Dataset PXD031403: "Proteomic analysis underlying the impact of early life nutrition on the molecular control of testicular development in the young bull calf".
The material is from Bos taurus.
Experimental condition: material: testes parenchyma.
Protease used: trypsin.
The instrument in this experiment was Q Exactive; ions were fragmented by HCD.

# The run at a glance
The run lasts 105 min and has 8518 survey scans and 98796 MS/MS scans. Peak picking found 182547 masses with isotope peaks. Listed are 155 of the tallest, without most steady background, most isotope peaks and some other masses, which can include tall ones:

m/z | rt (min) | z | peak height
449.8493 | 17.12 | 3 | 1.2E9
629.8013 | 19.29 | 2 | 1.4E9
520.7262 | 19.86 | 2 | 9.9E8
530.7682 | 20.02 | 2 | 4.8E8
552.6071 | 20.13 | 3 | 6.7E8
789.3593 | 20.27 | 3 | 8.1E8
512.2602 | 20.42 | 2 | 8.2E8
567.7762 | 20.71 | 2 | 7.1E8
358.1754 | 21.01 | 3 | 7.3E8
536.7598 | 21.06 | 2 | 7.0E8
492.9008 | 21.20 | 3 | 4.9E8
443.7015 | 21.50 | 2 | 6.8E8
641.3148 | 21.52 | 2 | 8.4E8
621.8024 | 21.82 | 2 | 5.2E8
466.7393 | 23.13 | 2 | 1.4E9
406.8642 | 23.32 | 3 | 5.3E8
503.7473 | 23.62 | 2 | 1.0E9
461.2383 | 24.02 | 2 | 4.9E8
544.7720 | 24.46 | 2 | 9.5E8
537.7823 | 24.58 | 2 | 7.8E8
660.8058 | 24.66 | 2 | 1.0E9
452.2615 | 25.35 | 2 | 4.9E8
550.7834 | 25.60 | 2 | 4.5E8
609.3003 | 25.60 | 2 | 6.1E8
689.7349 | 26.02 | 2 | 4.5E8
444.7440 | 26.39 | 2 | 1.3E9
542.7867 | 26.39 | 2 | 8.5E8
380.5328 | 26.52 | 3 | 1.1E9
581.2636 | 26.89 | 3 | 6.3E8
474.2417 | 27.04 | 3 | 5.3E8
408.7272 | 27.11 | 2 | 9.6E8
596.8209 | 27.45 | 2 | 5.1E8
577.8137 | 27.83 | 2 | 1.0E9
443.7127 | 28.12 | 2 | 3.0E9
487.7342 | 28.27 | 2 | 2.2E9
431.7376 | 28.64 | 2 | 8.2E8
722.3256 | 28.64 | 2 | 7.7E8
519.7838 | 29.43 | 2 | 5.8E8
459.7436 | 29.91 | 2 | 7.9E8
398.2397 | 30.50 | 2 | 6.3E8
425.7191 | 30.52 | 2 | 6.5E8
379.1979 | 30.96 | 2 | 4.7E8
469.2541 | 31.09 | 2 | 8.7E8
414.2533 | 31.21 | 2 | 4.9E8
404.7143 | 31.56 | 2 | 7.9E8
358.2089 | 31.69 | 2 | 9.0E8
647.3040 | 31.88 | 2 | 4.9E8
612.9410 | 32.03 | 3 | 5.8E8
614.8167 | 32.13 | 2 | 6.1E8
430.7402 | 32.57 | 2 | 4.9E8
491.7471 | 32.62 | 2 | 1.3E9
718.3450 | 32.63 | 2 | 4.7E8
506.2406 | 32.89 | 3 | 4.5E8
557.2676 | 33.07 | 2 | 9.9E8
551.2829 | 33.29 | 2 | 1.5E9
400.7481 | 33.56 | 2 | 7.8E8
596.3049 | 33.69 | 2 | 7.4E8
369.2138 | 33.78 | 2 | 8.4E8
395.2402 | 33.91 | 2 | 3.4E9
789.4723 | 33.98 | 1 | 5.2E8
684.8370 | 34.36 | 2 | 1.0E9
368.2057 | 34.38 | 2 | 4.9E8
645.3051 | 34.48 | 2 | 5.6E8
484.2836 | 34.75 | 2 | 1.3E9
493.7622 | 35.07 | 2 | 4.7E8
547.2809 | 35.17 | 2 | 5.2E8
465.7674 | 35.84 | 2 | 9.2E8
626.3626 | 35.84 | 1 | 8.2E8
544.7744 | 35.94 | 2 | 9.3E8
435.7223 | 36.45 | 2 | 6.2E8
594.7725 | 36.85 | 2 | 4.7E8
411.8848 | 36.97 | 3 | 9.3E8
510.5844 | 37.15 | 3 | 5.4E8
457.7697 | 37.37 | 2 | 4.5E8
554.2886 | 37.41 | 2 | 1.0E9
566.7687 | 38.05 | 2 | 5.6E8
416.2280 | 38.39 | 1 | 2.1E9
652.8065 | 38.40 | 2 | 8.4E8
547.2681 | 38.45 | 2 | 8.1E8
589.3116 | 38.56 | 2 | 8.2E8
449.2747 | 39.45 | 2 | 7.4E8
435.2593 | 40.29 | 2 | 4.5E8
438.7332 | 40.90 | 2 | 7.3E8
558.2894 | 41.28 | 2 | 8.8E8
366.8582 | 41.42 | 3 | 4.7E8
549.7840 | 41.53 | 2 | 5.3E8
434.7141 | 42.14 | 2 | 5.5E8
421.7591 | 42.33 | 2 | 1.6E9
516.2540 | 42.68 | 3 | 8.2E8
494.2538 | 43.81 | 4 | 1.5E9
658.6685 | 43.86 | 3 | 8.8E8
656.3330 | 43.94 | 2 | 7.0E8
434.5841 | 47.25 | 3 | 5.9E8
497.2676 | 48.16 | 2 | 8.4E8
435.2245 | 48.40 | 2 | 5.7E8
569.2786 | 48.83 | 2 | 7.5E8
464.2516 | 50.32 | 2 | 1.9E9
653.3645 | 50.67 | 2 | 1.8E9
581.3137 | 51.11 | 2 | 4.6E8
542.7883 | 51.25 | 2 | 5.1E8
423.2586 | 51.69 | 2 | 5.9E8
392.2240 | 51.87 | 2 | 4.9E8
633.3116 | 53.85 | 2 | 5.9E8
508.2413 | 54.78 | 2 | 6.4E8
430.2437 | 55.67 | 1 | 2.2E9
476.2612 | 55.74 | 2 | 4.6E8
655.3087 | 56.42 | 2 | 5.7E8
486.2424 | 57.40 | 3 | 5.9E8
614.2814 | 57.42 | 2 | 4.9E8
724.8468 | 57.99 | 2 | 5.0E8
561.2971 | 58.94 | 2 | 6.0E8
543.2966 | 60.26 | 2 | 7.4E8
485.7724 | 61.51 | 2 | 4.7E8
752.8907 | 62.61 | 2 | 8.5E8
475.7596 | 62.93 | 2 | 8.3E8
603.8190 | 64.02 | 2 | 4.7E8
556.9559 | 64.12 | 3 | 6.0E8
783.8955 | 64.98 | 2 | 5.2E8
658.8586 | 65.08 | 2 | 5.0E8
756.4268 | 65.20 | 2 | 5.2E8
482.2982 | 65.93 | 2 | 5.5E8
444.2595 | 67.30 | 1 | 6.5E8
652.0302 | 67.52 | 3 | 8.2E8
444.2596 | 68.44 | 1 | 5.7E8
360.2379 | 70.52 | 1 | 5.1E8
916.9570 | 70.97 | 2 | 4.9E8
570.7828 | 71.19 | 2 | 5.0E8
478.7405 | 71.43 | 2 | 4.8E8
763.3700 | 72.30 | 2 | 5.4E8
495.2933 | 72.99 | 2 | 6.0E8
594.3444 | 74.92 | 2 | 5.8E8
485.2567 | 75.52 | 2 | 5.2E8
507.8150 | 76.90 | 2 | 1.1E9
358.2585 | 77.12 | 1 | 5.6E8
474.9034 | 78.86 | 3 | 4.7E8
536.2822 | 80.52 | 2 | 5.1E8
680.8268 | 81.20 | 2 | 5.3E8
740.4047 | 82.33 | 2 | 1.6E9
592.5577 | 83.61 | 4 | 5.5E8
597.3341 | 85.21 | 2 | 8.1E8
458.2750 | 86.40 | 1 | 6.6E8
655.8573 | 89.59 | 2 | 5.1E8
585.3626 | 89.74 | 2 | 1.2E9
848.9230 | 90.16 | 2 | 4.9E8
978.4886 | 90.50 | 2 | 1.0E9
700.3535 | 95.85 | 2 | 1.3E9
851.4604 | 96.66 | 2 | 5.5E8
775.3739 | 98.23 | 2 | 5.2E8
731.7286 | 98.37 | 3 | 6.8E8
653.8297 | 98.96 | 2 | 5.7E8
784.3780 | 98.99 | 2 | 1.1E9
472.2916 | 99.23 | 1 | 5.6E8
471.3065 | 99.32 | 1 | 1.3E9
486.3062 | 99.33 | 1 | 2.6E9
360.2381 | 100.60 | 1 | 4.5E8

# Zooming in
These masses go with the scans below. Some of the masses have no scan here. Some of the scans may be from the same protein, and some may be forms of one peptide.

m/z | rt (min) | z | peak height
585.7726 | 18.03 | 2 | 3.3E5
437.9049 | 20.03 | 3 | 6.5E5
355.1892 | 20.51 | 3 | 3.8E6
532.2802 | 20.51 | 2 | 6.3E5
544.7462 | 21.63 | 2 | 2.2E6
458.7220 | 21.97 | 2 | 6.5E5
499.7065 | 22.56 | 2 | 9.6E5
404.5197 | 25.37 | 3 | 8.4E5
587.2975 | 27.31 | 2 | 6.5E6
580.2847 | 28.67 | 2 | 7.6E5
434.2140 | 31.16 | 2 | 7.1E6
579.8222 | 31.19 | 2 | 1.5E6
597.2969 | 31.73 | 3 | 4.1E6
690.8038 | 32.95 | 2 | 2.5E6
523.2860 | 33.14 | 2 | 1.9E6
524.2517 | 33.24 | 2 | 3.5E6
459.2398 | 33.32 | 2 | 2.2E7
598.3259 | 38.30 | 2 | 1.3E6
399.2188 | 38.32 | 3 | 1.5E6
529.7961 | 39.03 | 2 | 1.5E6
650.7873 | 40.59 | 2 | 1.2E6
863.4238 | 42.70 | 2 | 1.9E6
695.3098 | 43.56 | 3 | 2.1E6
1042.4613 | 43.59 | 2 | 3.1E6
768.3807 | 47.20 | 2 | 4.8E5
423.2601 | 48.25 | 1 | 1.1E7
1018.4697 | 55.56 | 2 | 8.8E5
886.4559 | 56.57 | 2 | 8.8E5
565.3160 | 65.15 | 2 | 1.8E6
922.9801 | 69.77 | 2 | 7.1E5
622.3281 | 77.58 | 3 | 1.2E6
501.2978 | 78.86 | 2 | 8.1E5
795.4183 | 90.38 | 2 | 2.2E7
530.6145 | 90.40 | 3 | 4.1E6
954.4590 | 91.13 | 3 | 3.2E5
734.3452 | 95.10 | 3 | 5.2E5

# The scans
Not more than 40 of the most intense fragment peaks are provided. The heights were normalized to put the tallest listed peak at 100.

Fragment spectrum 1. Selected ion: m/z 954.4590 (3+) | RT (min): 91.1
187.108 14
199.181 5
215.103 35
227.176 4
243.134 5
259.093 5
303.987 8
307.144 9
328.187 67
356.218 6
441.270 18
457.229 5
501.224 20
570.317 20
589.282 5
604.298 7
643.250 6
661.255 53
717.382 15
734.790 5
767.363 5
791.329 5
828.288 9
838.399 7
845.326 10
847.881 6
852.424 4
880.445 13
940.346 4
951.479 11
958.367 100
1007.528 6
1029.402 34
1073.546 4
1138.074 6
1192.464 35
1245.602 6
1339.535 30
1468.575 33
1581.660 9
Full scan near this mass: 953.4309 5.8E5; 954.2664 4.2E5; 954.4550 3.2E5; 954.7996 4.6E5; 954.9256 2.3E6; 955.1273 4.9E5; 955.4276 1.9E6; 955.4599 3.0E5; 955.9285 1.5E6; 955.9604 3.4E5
Leading candidate: EEELSRVRDELTQSLNQHSDSNFK
Confidence: 35%
Other possibilities: EELSEEMAALQQERDEGLLLAETEK 25%
The evidence is split between these peptides.
Ion assignments (first sequence):
259.093,b2
501.224,b4

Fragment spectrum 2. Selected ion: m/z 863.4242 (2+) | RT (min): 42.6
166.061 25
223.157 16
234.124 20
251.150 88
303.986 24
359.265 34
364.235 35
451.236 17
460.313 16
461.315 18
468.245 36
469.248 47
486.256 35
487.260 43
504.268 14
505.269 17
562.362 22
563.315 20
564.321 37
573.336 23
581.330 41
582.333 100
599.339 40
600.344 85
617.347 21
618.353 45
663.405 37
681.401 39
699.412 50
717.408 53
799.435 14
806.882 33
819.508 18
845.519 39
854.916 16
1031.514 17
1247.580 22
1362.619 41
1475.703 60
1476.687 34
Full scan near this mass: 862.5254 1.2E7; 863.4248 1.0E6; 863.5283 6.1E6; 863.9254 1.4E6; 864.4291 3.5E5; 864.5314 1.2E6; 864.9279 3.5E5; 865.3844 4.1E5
Leading candidate: IHIDSEAQDGSPLTSR
Confidence: 90%
Other possibilities: none close
Ion assignments:
573.336,y5
1031.514,y10
1247.580,y12
1362.619,y13
1475.703,y14
806.882,y15²⁺
251.150,b2
364.235,b3
223.157,a2
854.916,precursor-NH3²⁺

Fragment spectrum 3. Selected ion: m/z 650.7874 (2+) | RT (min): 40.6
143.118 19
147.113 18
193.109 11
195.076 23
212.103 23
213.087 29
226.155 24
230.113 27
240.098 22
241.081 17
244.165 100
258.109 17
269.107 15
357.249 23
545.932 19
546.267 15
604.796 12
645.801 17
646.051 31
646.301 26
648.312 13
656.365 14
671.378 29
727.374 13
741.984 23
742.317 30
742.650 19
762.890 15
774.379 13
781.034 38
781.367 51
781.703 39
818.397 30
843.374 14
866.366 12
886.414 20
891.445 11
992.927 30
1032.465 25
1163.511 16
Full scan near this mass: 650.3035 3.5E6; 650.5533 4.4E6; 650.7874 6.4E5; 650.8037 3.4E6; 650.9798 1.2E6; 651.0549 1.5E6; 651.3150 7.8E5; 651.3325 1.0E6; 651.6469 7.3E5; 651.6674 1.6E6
Leading candidate: HMEEPLEMER
Confidence: 90%
Other possibilities: none close
Ion assignments:
774.379,y6
1032.465,y8
1163.511,y9
269.107,b2
866.366,b7

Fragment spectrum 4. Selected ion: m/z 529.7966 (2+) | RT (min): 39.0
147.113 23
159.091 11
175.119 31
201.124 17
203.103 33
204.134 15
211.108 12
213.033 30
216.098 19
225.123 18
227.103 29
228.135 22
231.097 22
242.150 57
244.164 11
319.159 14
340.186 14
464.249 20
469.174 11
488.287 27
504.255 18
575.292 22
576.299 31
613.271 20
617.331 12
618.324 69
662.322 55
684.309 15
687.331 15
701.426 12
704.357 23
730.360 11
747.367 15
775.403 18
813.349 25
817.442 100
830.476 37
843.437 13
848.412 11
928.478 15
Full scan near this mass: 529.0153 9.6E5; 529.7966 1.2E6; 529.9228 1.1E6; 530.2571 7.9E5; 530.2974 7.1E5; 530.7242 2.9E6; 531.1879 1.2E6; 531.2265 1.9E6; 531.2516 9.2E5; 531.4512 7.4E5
Leading candidate: LQLQSNLDK
Confidence: 99%
Other possibilities: none close
Ion assignments:
147.113,y1
576.299,y5
704.357,y6
817.442,y7
242.150,b2
687.331,y6-NH3
928.478,y8-NH3
464.249,y8-H2O²⁺
225.123,b2-NH3

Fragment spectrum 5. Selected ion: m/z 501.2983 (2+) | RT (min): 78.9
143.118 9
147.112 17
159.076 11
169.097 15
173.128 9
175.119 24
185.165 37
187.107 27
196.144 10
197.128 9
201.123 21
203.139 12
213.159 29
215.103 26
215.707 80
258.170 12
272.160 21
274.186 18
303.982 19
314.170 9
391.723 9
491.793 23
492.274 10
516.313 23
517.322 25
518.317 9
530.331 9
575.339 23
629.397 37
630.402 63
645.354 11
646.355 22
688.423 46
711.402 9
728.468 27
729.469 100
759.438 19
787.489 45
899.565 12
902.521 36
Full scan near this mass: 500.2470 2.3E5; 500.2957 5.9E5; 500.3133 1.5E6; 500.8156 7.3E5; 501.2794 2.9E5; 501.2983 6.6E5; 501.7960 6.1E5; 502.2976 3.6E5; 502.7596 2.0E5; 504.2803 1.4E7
Leading candidate: VDVLESLVK
Confidence: 99%
Other possibilities: none close
Ion assignments:
147.112,y1
575.339,y5
688.423,y6
787.489,y7
902.521,y8
215.103,b2
314.170,b3
187.107,a2
Likely also present: TGIVLLEVR, charge 2, m/z 500.31; its peaks: b2 159.076, y1 175.119, b3 272.160, y2 274.186, y4 516.313, y5 629.397, y6 728.468

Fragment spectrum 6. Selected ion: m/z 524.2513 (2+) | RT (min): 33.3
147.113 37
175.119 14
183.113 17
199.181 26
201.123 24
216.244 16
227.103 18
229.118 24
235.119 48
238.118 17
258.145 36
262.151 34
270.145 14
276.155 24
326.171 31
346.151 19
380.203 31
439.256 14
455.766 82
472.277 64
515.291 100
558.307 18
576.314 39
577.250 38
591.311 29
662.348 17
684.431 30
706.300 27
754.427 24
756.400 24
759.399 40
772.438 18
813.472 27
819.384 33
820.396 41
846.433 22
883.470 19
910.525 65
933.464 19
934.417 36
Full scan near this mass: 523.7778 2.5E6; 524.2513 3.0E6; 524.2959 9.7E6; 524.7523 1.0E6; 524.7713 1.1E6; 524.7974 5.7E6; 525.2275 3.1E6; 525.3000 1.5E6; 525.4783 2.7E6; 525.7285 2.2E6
Leading candidate: IDLETGEDR
Confidence: 99%
Other possibilities: none close
Ion assignments:
175.119,y1
706.300,y6
819.384,y7
934.417,y8
229.118,b2
201.123,a2

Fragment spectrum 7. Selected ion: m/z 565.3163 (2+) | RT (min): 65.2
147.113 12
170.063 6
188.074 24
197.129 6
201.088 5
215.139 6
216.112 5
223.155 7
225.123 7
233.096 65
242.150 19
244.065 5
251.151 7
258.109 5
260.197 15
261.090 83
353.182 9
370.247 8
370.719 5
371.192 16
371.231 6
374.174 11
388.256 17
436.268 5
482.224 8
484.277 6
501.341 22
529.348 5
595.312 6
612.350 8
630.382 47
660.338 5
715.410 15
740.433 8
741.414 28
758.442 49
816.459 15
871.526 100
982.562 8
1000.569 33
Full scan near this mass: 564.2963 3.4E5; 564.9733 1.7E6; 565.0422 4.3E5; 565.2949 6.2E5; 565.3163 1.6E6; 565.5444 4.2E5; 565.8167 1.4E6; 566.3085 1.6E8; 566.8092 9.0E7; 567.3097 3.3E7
Leading candidate: EALTGELAGLR
Confidence: 90%
Other possibilities: none close
Ion assignments:
529.348,y5
715.410,y7
816.459,y8
201.088,b2
982.562,y10-H2O
Likely also present: MELQEIQLK, charge 2, m/z 566.31; its peaks: y1 147.113, y2 260.197, b2 261.090, b3 374.174, y3 388.256, y4 501.341, y5 630.382, y6 758.442, y7 871.526, y8 1000.569

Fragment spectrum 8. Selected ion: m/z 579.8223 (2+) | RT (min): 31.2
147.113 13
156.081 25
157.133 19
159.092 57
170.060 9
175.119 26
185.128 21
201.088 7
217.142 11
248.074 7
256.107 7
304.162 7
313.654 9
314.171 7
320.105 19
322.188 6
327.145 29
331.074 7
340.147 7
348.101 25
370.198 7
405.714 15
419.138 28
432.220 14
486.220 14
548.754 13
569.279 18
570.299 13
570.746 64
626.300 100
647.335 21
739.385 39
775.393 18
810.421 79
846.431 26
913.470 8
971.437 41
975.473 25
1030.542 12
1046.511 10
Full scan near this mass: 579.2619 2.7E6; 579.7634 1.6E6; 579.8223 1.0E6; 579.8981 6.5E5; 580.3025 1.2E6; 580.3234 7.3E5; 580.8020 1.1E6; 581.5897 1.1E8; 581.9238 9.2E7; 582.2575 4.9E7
Leading candidate: KGDETPLTAVK
Confidence: 90%
Other possibilities: none close
Ion assignments:
147.113,y1
1030.542,y10
913.470,b9
Likely also present: LAEAQTEELR, charge 2, m/z 580.30; its peaks: y1 175.119, b2 185.128, b3 314.171, y5 647.335, y6 775.393, y7 846.431, y8 975.473, y9 1046.511

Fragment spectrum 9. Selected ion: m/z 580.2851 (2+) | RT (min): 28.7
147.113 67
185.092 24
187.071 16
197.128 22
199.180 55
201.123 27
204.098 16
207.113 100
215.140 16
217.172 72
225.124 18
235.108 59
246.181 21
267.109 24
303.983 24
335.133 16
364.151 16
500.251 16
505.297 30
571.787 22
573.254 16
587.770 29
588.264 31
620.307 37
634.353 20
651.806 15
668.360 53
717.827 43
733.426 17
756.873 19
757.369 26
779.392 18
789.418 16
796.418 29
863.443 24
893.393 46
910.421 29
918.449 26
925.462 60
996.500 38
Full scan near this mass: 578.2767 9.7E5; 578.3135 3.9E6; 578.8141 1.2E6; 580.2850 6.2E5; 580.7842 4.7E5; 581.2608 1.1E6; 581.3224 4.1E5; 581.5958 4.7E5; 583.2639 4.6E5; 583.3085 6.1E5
Leading candidate: YAEQYSTAVK
Confidence: 99%
Other possibilities: none close
Ion assignments:
147.113,y1
246.181,y2
505.297,y5
668.360,y6
796.418,y7
925.462,y8
996.500,y9
235.108,b2
364.151,b3
779.392,y7-NH3
207.113,a2

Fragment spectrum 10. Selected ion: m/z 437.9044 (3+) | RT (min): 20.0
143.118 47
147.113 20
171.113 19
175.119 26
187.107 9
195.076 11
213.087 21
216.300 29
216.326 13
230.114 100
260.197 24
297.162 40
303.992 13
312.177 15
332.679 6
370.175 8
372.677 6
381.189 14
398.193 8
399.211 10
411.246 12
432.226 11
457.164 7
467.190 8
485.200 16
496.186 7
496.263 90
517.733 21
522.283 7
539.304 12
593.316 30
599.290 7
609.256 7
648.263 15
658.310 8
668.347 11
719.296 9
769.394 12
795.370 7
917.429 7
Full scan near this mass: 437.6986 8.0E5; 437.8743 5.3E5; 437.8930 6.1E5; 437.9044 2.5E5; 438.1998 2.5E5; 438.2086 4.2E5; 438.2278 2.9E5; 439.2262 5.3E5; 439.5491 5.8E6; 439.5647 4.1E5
Leading candidate: KVDTVTEQVHR
Confidence: 90%
Other possibilities: none close
Ion assignments:
175.119,y1
312.177,y2
411.246,y3
539.304,y4
668.347,y5
769.394,y6
522.283,y4-NH3
432.226,precursor-NH3³⁺

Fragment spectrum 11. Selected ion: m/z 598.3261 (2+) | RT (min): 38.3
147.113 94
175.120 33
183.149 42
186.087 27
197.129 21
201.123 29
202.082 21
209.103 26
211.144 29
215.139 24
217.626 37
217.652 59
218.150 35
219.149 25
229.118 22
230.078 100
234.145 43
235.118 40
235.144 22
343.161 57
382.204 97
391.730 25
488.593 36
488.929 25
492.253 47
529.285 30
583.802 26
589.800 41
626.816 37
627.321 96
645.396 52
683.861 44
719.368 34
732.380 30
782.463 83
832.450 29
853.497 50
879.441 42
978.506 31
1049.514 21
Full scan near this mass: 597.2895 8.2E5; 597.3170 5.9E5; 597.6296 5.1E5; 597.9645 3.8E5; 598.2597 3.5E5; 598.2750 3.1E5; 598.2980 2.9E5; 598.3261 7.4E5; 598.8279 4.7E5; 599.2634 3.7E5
Leading candidate: DNLAHSLQVAK
Confidence: 99%
Other possibilities: none close
Ion assignments:
147.113,y1
218.150,y2
645.396,y6
782.463,y7
391.730,y7²⁺
853.497,y8
230.078,b2
343.161,b3
879.441,b8
978.506,b9
201.123,y2-NH3
202.082,a2

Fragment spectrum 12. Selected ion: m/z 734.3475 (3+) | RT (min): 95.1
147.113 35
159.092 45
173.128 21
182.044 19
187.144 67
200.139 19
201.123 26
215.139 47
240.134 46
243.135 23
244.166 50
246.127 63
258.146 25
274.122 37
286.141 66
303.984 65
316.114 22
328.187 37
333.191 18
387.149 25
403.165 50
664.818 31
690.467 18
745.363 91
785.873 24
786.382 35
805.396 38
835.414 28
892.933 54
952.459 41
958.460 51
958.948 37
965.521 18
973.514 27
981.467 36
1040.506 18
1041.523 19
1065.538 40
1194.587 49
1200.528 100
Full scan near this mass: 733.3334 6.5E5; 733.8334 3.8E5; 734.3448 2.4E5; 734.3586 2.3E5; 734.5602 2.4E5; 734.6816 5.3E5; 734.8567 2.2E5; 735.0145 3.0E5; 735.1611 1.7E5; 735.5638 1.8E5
Leading candidate: GDIMDVIEKPENDPEWWK
Confidence: 99%
Other possibilities: none close
Ion assignments:
147.113,y1
333.191,y2
745.363,y5
1200.528,y9
664.818,y10²⁺
785.873,y12²⁺
835.414,y13²⁺
892.933,y14²⁺
958.460,y15²⁺
286.141,b3
258.146,a3
328.187,internal DVI
159.092,immonium W
Likely also present: C[+57.0215]LELFTELAEDK, charge 2, m/z 734.36; its peaks: b2 274.122, b3 403.165, y7 805.396, y8 952.459, y10 1194.587

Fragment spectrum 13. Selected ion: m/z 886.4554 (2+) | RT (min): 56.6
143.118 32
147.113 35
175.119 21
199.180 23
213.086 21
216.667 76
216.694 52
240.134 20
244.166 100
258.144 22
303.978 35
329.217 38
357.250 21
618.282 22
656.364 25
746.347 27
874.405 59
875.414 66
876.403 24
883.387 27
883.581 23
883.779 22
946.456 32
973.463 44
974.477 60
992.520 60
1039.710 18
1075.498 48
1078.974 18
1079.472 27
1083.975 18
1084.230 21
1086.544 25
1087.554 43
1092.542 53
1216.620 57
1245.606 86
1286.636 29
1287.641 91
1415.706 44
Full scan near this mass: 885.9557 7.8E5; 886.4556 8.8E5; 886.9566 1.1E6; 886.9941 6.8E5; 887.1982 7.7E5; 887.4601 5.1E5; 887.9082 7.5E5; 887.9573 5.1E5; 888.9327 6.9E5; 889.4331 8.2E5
Leading candidate: LSGVQAELVQQEENAR picked at isotope +1
Confidence: 99%
Other possibilities: none close
Ion assignments:
175.119,y1
618.282,y5
746.347,y6
874.405,y7
973.463,y8
1086.544,y9
1286.636,y11
258.144,b3
240.134,b3-H2O
875.414,y7 M+1
1087.554,y9 M+1
1287.641,y11 M+1

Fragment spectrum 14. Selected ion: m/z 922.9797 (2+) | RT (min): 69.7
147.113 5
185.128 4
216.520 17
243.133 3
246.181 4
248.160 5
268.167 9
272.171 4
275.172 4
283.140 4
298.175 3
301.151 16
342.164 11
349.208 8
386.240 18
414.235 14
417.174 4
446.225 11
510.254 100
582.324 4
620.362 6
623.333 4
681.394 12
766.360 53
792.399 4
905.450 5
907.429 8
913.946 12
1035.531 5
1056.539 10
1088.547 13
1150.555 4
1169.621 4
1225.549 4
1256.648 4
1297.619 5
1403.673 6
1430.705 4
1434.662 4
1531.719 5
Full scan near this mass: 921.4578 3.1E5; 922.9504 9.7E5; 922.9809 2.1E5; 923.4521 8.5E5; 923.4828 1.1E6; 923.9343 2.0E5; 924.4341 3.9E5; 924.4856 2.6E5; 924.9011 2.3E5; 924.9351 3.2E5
Leading candidate: TTIVENVGSVEGLAYHR
Confidence: 60%
Other possibilities: none close
Ion assignments:
1088.547,y10
1430.705,y13
1169.621,y11-H2O
298.175,b3-H2O
Likely also present: EAFSLFDKDGDGTITTK, charge 2, m/z 922.95; its peaks: y1 147.113, y2 248.160, y3 349.208, y6 620.362, y10 1035.531, y11 1150.555, y12 1297.619

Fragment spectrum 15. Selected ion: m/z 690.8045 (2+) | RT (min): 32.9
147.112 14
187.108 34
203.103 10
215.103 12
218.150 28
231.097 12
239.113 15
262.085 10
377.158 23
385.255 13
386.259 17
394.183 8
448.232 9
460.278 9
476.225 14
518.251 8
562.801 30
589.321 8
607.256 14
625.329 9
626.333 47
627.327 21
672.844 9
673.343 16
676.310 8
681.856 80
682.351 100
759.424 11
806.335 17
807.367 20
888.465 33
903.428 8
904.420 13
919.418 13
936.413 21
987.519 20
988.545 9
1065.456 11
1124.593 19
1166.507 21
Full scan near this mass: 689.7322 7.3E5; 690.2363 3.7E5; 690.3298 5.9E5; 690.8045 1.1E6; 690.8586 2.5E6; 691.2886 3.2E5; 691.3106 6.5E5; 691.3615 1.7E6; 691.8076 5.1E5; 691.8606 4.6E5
Leading candidate: DVTEESITEDDK
Confidence: 99%
Other possibilities: none close
Ion assignments:
147.112,y1
607.256,y5
807.367,y7
936.413,y8
1065.456,y9
1166.507,y10
215.103,b2
187.108,a2

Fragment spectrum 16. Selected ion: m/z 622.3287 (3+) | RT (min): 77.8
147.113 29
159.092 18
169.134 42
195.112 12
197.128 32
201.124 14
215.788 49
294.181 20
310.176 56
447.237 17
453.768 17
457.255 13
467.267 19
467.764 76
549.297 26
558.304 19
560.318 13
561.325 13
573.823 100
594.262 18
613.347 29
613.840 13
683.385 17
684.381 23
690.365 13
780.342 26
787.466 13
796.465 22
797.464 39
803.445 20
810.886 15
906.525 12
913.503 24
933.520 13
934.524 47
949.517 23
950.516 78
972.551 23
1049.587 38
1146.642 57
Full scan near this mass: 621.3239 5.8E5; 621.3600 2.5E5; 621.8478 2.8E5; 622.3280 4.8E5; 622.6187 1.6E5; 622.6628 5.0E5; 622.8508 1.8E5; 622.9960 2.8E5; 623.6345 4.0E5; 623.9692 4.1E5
Leading candidate: HQDVNWLGQGLIQSAAK
Confidence: 90%
Other possibilities: none close
Ion assignments:
147.113,y1
787.466,y8
972.551,y10
594.262,b5
780.342,b6
201.124,y2-NH3
684.381,y13-H2O²⁺
159.092,immonium W

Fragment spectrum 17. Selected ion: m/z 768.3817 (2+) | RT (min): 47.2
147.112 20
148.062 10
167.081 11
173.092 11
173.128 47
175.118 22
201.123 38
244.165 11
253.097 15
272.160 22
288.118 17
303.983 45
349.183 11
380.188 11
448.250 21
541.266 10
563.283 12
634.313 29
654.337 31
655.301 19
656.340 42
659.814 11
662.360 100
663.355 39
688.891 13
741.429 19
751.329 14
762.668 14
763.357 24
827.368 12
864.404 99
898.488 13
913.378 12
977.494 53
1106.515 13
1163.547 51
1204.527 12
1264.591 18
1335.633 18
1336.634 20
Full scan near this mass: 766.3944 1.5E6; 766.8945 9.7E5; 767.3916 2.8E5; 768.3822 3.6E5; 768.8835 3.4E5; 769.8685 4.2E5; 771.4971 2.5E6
Leading candidate: SIATGEITEADVSSR
Confidence: 99%
Other possibilities: none close
Ion assignments:
175.118,y1
349.183,y3
448.250,y4
563.283,y5
634.313,y6
763.357,y7
864.404,y8
977.494,y9
1163.547,y11
1264.591,y12
1335.633,y13
201.123,b2
272.160,b3
659.814,y13-NH3²⁺
541.266,b6-H2O
654.337,b7-H2O
173.128,a2
244.165,a3
173.092,internal AT
288.118,internal TGE
1336.634,y13 M+1

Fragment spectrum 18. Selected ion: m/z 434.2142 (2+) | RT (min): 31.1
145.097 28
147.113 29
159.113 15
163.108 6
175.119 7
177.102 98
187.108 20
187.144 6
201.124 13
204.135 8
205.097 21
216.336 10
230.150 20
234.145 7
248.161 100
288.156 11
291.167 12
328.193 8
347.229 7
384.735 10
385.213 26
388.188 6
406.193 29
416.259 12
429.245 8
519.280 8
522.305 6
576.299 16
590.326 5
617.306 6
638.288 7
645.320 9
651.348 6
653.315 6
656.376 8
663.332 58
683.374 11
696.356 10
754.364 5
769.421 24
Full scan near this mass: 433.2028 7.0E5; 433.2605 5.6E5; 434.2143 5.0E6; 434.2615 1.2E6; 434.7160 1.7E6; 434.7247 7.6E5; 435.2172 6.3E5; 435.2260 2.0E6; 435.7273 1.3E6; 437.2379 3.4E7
Leading candidate: GFSLGSDGK
Confidence: 90%
Other possibilities: GFSGLSDGK 5%
Two adjacent residues could be the other way round.
Ion assignments (first sequence):
147.113,y1
204.135,y2
406.193,y4
576.299,y6
663.332,y7
205.097,b2
187.108,y2-NH3
645.320,y7-H2O
177.102,a2
201.124,internal SL

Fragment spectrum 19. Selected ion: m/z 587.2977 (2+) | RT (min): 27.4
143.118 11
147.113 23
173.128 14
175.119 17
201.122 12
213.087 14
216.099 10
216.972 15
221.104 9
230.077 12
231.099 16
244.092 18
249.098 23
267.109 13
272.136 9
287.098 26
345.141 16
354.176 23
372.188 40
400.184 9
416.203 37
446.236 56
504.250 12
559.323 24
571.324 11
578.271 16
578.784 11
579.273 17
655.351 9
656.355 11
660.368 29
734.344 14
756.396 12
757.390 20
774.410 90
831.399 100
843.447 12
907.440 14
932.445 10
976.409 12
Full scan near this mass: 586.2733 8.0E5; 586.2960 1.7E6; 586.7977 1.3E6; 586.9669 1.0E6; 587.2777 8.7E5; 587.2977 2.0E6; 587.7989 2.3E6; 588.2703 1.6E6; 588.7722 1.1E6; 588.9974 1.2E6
Leading candidate: GGDGINTIGGGQK
Confidence: 99%
Other possibilities: none close
Ion assignments:
147.113,y1
446.236,y5
559.323,y6
660.368,y7
774.410,y8
230.077,b3
287.098,b4
400.184,b5
372.188,y4-NH3
756.396,y8-H2O
757.390,y8-NH3
578.784,precursor-NH3²⁺
216.099,internal NT

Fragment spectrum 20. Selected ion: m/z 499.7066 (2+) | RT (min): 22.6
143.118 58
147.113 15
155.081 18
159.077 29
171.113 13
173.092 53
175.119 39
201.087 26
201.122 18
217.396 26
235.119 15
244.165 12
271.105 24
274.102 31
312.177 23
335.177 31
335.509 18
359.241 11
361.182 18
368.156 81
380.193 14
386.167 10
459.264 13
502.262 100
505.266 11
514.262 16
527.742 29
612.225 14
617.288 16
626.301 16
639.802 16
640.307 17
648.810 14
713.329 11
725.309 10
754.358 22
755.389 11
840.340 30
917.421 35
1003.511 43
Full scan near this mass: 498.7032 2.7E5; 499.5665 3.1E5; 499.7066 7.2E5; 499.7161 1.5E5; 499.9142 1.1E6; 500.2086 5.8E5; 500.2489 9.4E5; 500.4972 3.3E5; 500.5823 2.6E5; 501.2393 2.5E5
Leading candidate: SADLEDPHD
Confidence: 99%
Other possibilities: none close
Ion assignments:
271.105,y2
368.156,y3
612.225,y5
725.309,y6
840.340,y7
159.077,b2
274.102,b3

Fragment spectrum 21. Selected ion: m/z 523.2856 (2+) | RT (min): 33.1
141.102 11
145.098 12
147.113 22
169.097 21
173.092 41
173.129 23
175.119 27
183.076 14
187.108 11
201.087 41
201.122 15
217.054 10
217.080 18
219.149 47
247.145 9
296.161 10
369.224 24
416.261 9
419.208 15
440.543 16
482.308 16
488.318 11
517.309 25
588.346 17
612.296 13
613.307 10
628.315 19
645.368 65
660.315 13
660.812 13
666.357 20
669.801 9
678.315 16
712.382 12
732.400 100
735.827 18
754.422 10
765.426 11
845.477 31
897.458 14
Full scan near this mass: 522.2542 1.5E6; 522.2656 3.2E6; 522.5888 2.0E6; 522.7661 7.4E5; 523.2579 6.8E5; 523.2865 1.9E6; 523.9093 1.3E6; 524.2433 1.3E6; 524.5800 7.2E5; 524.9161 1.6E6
Leading candidate: EALSGATLQR
Confidence: 99%
Other possibilities: none close
Ion assignments:
175.119,y1
416.261,y3
517.309,y4
588.346,y5
645.368,y6
732.400,y7
845.477,y8
201.087,b2
183.076,b2-H2O
296.161,b3-H2O
612.296,b7-H2O
173.092,a2
173.129,internal LS-CO
201.122,internal LS

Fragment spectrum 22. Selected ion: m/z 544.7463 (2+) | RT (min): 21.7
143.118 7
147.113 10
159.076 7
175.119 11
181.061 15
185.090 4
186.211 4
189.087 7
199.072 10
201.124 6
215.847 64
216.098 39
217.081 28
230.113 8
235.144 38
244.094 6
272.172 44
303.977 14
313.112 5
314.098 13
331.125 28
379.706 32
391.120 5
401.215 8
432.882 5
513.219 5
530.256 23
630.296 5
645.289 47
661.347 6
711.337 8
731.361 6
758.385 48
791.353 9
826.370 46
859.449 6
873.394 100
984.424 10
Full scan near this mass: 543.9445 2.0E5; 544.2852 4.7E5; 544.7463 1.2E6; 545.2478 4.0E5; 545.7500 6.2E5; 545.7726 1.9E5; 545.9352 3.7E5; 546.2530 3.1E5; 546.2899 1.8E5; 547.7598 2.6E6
Leading candidate: SQDLDEEPR
Confidence: 99%
Other possibilities: none close
Ion assignments:
175.119,y1
272.172,y2
401.215,y3
530.256,y4
645.289,y5
873.394,y7
216.098,b2
331.125,b3
984.424,y8-NH3
199.072,b2-NH3
313.112,b3-H2O
314.098,b3-NH3
244.094,internal QD

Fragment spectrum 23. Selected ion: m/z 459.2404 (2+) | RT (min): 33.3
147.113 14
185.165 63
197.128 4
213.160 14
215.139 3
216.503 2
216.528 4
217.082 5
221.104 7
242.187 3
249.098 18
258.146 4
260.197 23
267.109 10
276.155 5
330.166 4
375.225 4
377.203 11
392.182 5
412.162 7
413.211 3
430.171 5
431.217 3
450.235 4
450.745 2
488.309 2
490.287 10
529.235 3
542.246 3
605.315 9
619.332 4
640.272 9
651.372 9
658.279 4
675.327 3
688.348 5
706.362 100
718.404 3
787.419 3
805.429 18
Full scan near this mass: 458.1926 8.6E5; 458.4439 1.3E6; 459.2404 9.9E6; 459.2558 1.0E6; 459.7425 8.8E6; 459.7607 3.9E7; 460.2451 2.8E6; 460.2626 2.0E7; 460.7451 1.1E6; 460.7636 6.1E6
Leading candidate: EHYIDLK
Confidence: 99%
Other possibilities: none close
Ion assignments:
147.113,y1
260.197,y2
375.225,y3
488.309,y4
651.372,y5
267.109,b2
430.171,b3
658.279,b5
242.187,y2-H2O
249.098,b2-H2O
412.162,b3-H2O
640.272,b5-H2O
450.235,precursor-H2O²⁺
392.182,internal YID
Likely also present: LVSELTEK, charge 2, m/z 459.76; its peaks: b2 213.160, y2 276.155, y3 377.203, y4 490.287, y5 619.332, y6 706.362, y7 805.429

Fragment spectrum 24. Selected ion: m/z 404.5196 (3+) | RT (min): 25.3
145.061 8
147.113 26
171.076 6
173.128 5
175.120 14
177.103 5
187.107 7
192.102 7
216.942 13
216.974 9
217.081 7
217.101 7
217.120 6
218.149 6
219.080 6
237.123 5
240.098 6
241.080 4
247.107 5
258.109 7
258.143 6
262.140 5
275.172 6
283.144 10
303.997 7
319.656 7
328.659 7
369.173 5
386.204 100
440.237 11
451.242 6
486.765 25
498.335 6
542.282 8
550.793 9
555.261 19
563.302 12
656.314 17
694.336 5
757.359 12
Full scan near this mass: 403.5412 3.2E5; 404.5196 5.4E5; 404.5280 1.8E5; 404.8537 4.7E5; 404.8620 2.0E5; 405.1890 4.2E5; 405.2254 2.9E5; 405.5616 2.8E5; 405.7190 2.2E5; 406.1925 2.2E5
Leading candidate: SGFYTTN[+0.9840]GHAR
Confidence: 99%
Other possibilities: none close
Ion assignments:
175.120,y1
440.237,y4
555.261,y5
656.314,y6
328.659,y6²⁺
757.359,y7
145.061,b2
319.656,y6-H2O²⁺

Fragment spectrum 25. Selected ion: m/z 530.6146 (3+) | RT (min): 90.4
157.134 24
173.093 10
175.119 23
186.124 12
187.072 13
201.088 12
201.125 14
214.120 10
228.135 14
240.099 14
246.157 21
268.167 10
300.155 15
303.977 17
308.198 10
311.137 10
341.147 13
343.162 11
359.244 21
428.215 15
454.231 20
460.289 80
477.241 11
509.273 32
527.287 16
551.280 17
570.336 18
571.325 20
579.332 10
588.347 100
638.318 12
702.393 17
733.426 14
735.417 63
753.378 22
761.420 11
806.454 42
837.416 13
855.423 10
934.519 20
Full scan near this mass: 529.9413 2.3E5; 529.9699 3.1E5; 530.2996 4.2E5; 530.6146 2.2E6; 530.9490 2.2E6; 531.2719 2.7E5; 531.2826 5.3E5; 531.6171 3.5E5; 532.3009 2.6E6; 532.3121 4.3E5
Leading candidate: EAINVEQAFQTIAR
Confidence: 99%
Other possibilities: none close
Ion assignments:
175.119,y1
246.157,y2
359.244,y3
460.289,y4
588.347,y5
735.417,y6
806.454,y7
934.519,y8
201.088,b2
428.215,b4
527.287,b5
855.423,b8
570.336,y5-H2O
571.325,y5-NH3
509.273,b5-H2O
638.318,b6-H2O
837.416,b8-H2O
173.093,a2
186.124,internal NV-CO
214.120,internal NV
228.135,internal IN
343.162,internal NVE

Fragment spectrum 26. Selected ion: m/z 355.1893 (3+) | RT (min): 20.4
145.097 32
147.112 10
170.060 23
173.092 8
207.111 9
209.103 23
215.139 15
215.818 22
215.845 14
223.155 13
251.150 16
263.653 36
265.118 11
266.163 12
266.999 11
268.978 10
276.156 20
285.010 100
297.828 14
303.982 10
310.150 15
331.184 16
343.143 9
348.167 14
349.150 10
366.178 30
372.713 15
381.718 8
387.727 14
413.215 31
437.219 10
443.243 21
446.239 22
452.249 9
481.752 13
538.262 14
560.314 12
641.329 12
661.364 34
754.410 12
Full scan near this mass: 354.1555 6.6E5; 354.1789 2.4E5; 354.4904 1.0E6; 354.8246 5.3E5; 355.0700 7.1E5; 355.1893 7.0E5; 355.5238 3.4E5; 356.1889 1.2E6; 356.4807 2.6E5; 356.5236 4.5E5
Leading candidate: TAHIDIHKE
Confidence: 99%
Other possibilities: none close
Ion assignments:
276.156,y2
413.215,y3
207.111,y3²⁺
263.653,y4²⁺
641.329,y5
754.410,y6
446.239,y7²⁺
297.828,y7³⁺
481.752,y8²⁺
173.092,b2
310.150,b3
538.262,b5
145.097,a2
366.178,internal HID

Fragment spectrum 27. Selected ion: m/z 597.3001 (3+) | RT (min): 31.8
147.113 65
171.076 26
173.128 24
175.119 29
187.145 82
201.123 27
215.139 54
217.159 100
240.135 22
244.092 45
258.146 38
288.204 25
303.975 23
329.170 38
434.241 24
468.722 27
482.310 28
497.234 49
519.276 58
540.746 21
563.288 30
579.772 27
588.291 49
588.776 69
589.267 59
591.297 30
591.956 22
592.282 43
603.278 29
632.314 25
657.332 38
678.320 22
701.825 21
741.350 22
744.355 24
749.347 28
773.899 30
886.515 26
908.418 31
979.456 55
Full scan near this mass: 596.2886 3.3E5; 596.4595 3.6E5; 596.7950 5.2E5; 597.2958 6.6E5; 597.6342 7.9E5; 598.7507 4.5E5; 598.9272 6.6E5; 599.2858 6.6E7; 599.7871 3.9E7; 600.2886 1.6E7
Leading candidate: DQLAVHDSLGPQAHSSK
Confidence: 90%
Other possibilities: none close
Ion assignments:
147.113,y1
657.332,y6
329.170,y6²⁺
632.314,y12²⁺
773.899,y15²⁺
244.092,b2
591.297,precursor-H2O³⁺

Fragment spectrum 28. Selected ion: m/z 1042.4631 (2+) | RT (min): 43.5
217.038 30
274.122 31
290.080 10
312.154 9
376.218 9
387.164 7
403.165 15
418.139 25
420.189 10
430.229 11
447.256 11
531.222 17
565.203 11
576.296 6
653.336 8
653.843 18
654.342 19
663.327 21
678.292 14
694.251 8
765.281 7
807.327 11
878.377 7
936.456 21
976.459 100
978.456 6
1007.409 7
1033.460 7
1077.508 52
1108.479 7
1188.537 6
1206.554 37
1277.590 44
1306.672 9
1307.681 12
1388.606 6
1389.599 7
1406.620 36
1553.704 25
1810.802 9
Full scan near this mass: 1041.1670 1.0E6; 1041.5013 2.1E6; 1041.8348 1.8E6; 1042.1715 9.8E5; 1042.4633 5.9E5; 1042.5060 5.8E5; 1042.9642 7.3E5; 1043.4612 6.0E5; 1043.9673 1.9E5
Leading candidate: IC[+57.0215]EQFEAETPTDSEATQK
Confidence: 99%
Other possibilities: none close
Ion assignments:
376.218,y3
447.256,y4
576.296,y5
663.327,y6
976.459,y9
1077.508,y10
1206.554,y11
1277.590,y12
1406.620,y13
1553.704,y14
1810.802,y16
274.122,b2
403.165,b3
531.222,b4
678.292,b5
807.327,b6
878.377,b7
1007.409,b8
1108.479,b9
430.229,y4-NH3
1188.537,y11-H2O
1388.606,y13-H2O
1389.599,y13-NH3
1033.460,precursor-H2O²⁺
290.080,internal C[+57.0215]E
418.139,internal C[+57.0215]EQ

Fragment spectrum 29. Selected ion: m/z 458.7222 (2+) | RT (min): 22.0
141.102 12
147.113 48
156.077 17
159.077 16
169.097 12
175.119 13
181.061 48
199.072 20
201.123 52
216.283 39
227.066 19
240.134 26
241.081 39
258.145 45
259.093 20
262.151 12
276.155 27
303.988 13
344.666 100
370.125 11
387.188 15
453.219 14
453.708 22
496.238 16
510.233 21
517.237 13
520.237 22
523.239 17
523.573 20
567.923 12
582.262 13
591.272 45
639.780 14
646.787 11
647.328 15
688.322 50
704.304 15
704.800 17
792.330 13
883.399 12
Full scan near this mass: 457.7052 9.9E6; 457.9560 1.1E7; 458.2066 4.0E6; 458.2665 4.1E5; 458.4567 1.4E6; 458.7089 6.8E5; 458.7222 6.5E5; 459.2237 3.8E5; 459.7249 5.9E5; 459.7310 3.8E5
Leading candidate: DLPAEESR
Confidence: 99%
Other possibilities: none close
Ion assignments:
175.119,y1
262.151,y2
520.237,y4
591.272,y5
688.322,y6
344.666,y6²⁺
201.123,a2

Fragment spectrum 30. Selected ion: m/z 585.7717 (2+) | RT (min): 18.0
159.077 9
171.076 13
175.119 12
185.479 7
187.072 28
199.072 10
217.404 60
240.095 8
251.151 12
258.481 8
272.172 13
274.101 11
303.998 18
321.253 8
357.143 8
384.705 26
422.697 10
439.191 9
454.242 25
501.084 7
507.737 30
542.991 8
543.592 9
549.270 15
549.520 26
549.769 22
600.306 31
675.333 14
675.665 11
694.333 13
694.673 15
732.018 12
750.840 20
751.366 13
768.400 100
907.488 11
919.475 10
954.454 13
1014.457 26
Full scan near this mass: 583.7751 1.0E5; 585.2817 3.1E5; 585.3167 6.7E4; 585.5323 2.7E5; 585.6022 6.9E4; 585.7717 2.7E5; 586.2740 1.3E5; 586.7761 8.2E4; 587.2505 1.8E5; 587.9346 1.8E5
Leading candidate: ESGEPAAQEPR
Confidence: 99%
Other possibilities: none close
Ion assignments:
175.119,y1
272.172,y2
600.306,y5
768.400,y7
384.705,y7²⁺
954.454,y9
274.101,b3
751.366,y7-NH3
199.072,b2-H2O

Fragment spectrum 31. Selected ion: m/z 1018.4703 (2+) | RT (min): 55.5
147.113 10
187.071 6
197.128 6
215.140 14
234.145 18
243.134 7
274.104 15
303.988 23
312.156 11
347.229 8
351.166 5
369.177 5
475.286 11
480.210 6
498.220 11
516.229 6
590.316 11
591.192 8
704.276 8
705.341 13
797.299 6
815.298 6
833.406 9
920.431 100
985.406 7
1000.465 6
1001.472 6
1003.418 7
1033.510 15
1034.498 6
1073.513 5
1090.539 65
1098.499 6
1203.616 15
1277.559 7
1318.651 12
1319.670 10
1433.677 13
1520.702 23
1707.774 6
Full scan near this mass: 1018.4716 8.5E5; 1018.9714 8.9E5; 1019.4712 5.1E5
Leading candidate: ELSGESDDLGISQDDQLSK
Confidence: 99%
Other possibilities: none close
Ion assignments:
147.113,y1
234.145,y2
347.229,y3
475.286,y4
590.316,y5
705.341,y6
833.406,y7
920.431,y8
1033.510,y9
1090.539,y10
1203.616,y11
1318.651,y12
1433.677,y13
1520.702,y14
243.134,b2
516.229,b5
1003.418,b10
1073.513,y10-NH3
312.156,b3-H2O
369.177,b4-H2O
498.220,b5-H2O
815.298,b8-H2O
985.406,b10-H2O
1098.499,b11-H2O
215.140,a2
187.071,internal GE
274.104,internal SGE

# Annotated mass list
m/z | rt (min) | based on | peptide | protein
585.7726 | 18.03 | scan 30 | ESGEPAAQEPR | CROCC
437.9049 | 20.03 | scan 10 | KVDTVTEQVHR | DST
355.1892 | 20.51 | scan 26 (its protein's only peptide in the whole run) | TAHIDIHKE | S100A12 (rests on one peptide)
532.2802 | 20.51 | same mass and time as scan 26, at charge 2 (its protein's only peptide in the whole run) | TAHIDIHKE | S100A12 (rests on one peptide)
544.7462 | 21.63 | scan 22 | SQDLDEEPR | BRD8
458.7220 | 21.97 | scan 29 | DLPAEESR | DST
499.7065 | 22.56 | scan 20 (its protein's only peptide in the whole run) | SADLEDPHD | IFTAP (rests on one peptide)
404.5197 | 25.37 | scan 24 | SGFYTTN[+0.9840]GHAR | GALNS
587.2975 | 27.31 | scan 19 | GGDGINTIGGGQK | PLOD2
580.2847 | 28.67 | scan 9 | YAEQYSTAVK | DST
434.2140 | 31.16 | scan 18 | GFSLGSDGK | LRP1
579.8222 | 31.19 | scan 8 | KGDETPLTAVK | BRD8
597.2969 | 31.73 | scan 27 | DQLAVHDSLGPQAHSSK | DST
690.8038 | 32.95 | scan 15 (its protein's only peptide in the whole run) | DVTEESITEDDK | OCC1 (rests on one peptide)
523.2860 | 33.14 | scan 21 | EALSGATLQR | CROCC
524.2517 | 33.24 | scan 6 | IDLETGEDR | LRP1
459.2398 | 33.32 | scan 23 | EHYIDLK | NME1-2 (or a close relative)
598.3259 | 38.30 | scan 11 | DNLAHSLQVAK | CROCC
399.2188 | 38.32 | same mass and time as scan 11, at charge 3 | DNLAHSLQVAK | CROCC
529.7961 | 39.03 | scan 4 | LQLQSNLDK | CROCC
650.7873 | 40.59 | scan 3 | HMEEPLEMER | CYGB
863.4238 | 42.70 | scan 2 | IHIDSEAQDGSPLTSR | PDLIM4
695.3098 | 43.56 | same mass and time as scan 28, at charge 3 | IC[+57.0215]EQFEAETPTDSEATQK | PEX19
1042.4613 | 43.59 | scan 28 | IC[+57.0215]EQFEAETPTDSEATQK | PEX19
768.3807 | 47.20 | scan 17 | SIATGEITEADVSSR | BRD8
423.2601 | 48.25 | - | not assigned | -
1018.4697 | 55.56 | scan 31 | ELSGESDDLGISQDDQLSK | SH3KBP1
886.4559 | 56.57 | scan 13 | LSGVQAELVQQEENAR picked at isotope +1 | CROCC
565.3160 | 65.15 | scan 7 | EALTGELAGLR | CROCC
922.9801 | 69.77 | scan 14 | TTIVENVGSVEGLAYHR (uncertain) | LRP1, if the peptide is right
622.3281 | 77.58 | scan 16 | HQDVNWLGQGLIQSAAK | DST
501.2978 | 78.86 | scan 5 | VDVLESLVK | DST
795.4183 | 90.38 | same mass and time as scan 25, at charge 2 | EAINVEQAFQTIAR | a variant or close relative of RAB7A
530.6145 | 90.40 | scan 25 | EAINVEQAFQTIAR | a variant or close relative of RAB7A
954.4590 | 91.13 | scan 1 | EEELSRVRDELTQSLNQHSDSNFK (only a guess) | -
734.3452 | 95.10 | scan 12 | GDIMDVIEKPENDPEWWK | NCK1

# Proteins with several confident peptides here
- Scans 4, 7, 11, 13, 21 and 30: 6 peptides of Ciliary rootlet coiled-coil, rootletin (CROCC, E1BBS9). These scans cover residues 106-116, 361-369, 582-592, 663-672, 918-928 and 1543-1558 of its 1980 residues.
- Scans 5, 9, 10, 16, 27 and 29: 6 peptides of Dystonin (DST, A0AAA9SCC2). These scans cover residues 1450-1459, 3121-3128, 4961-4969, 5124-5134, 5165-5181 and 5421-5437 of its 7665 residues.
- Scans 6 and 18: 2 peptides of Prolow-density lipoprotein receptor-related protein 1 (LRP1, E1BGJ0). These scans cover residues 509-517 and 2079-2087 of its 4546 residues. Scan 14 may belong here too.
- Scans 8, 17 and 22: 3 peptides of Bromodomain-containing protein 8 (BRD8, A0AAA9SZ35). These scans cover residues 614-648 of its 1295 residues.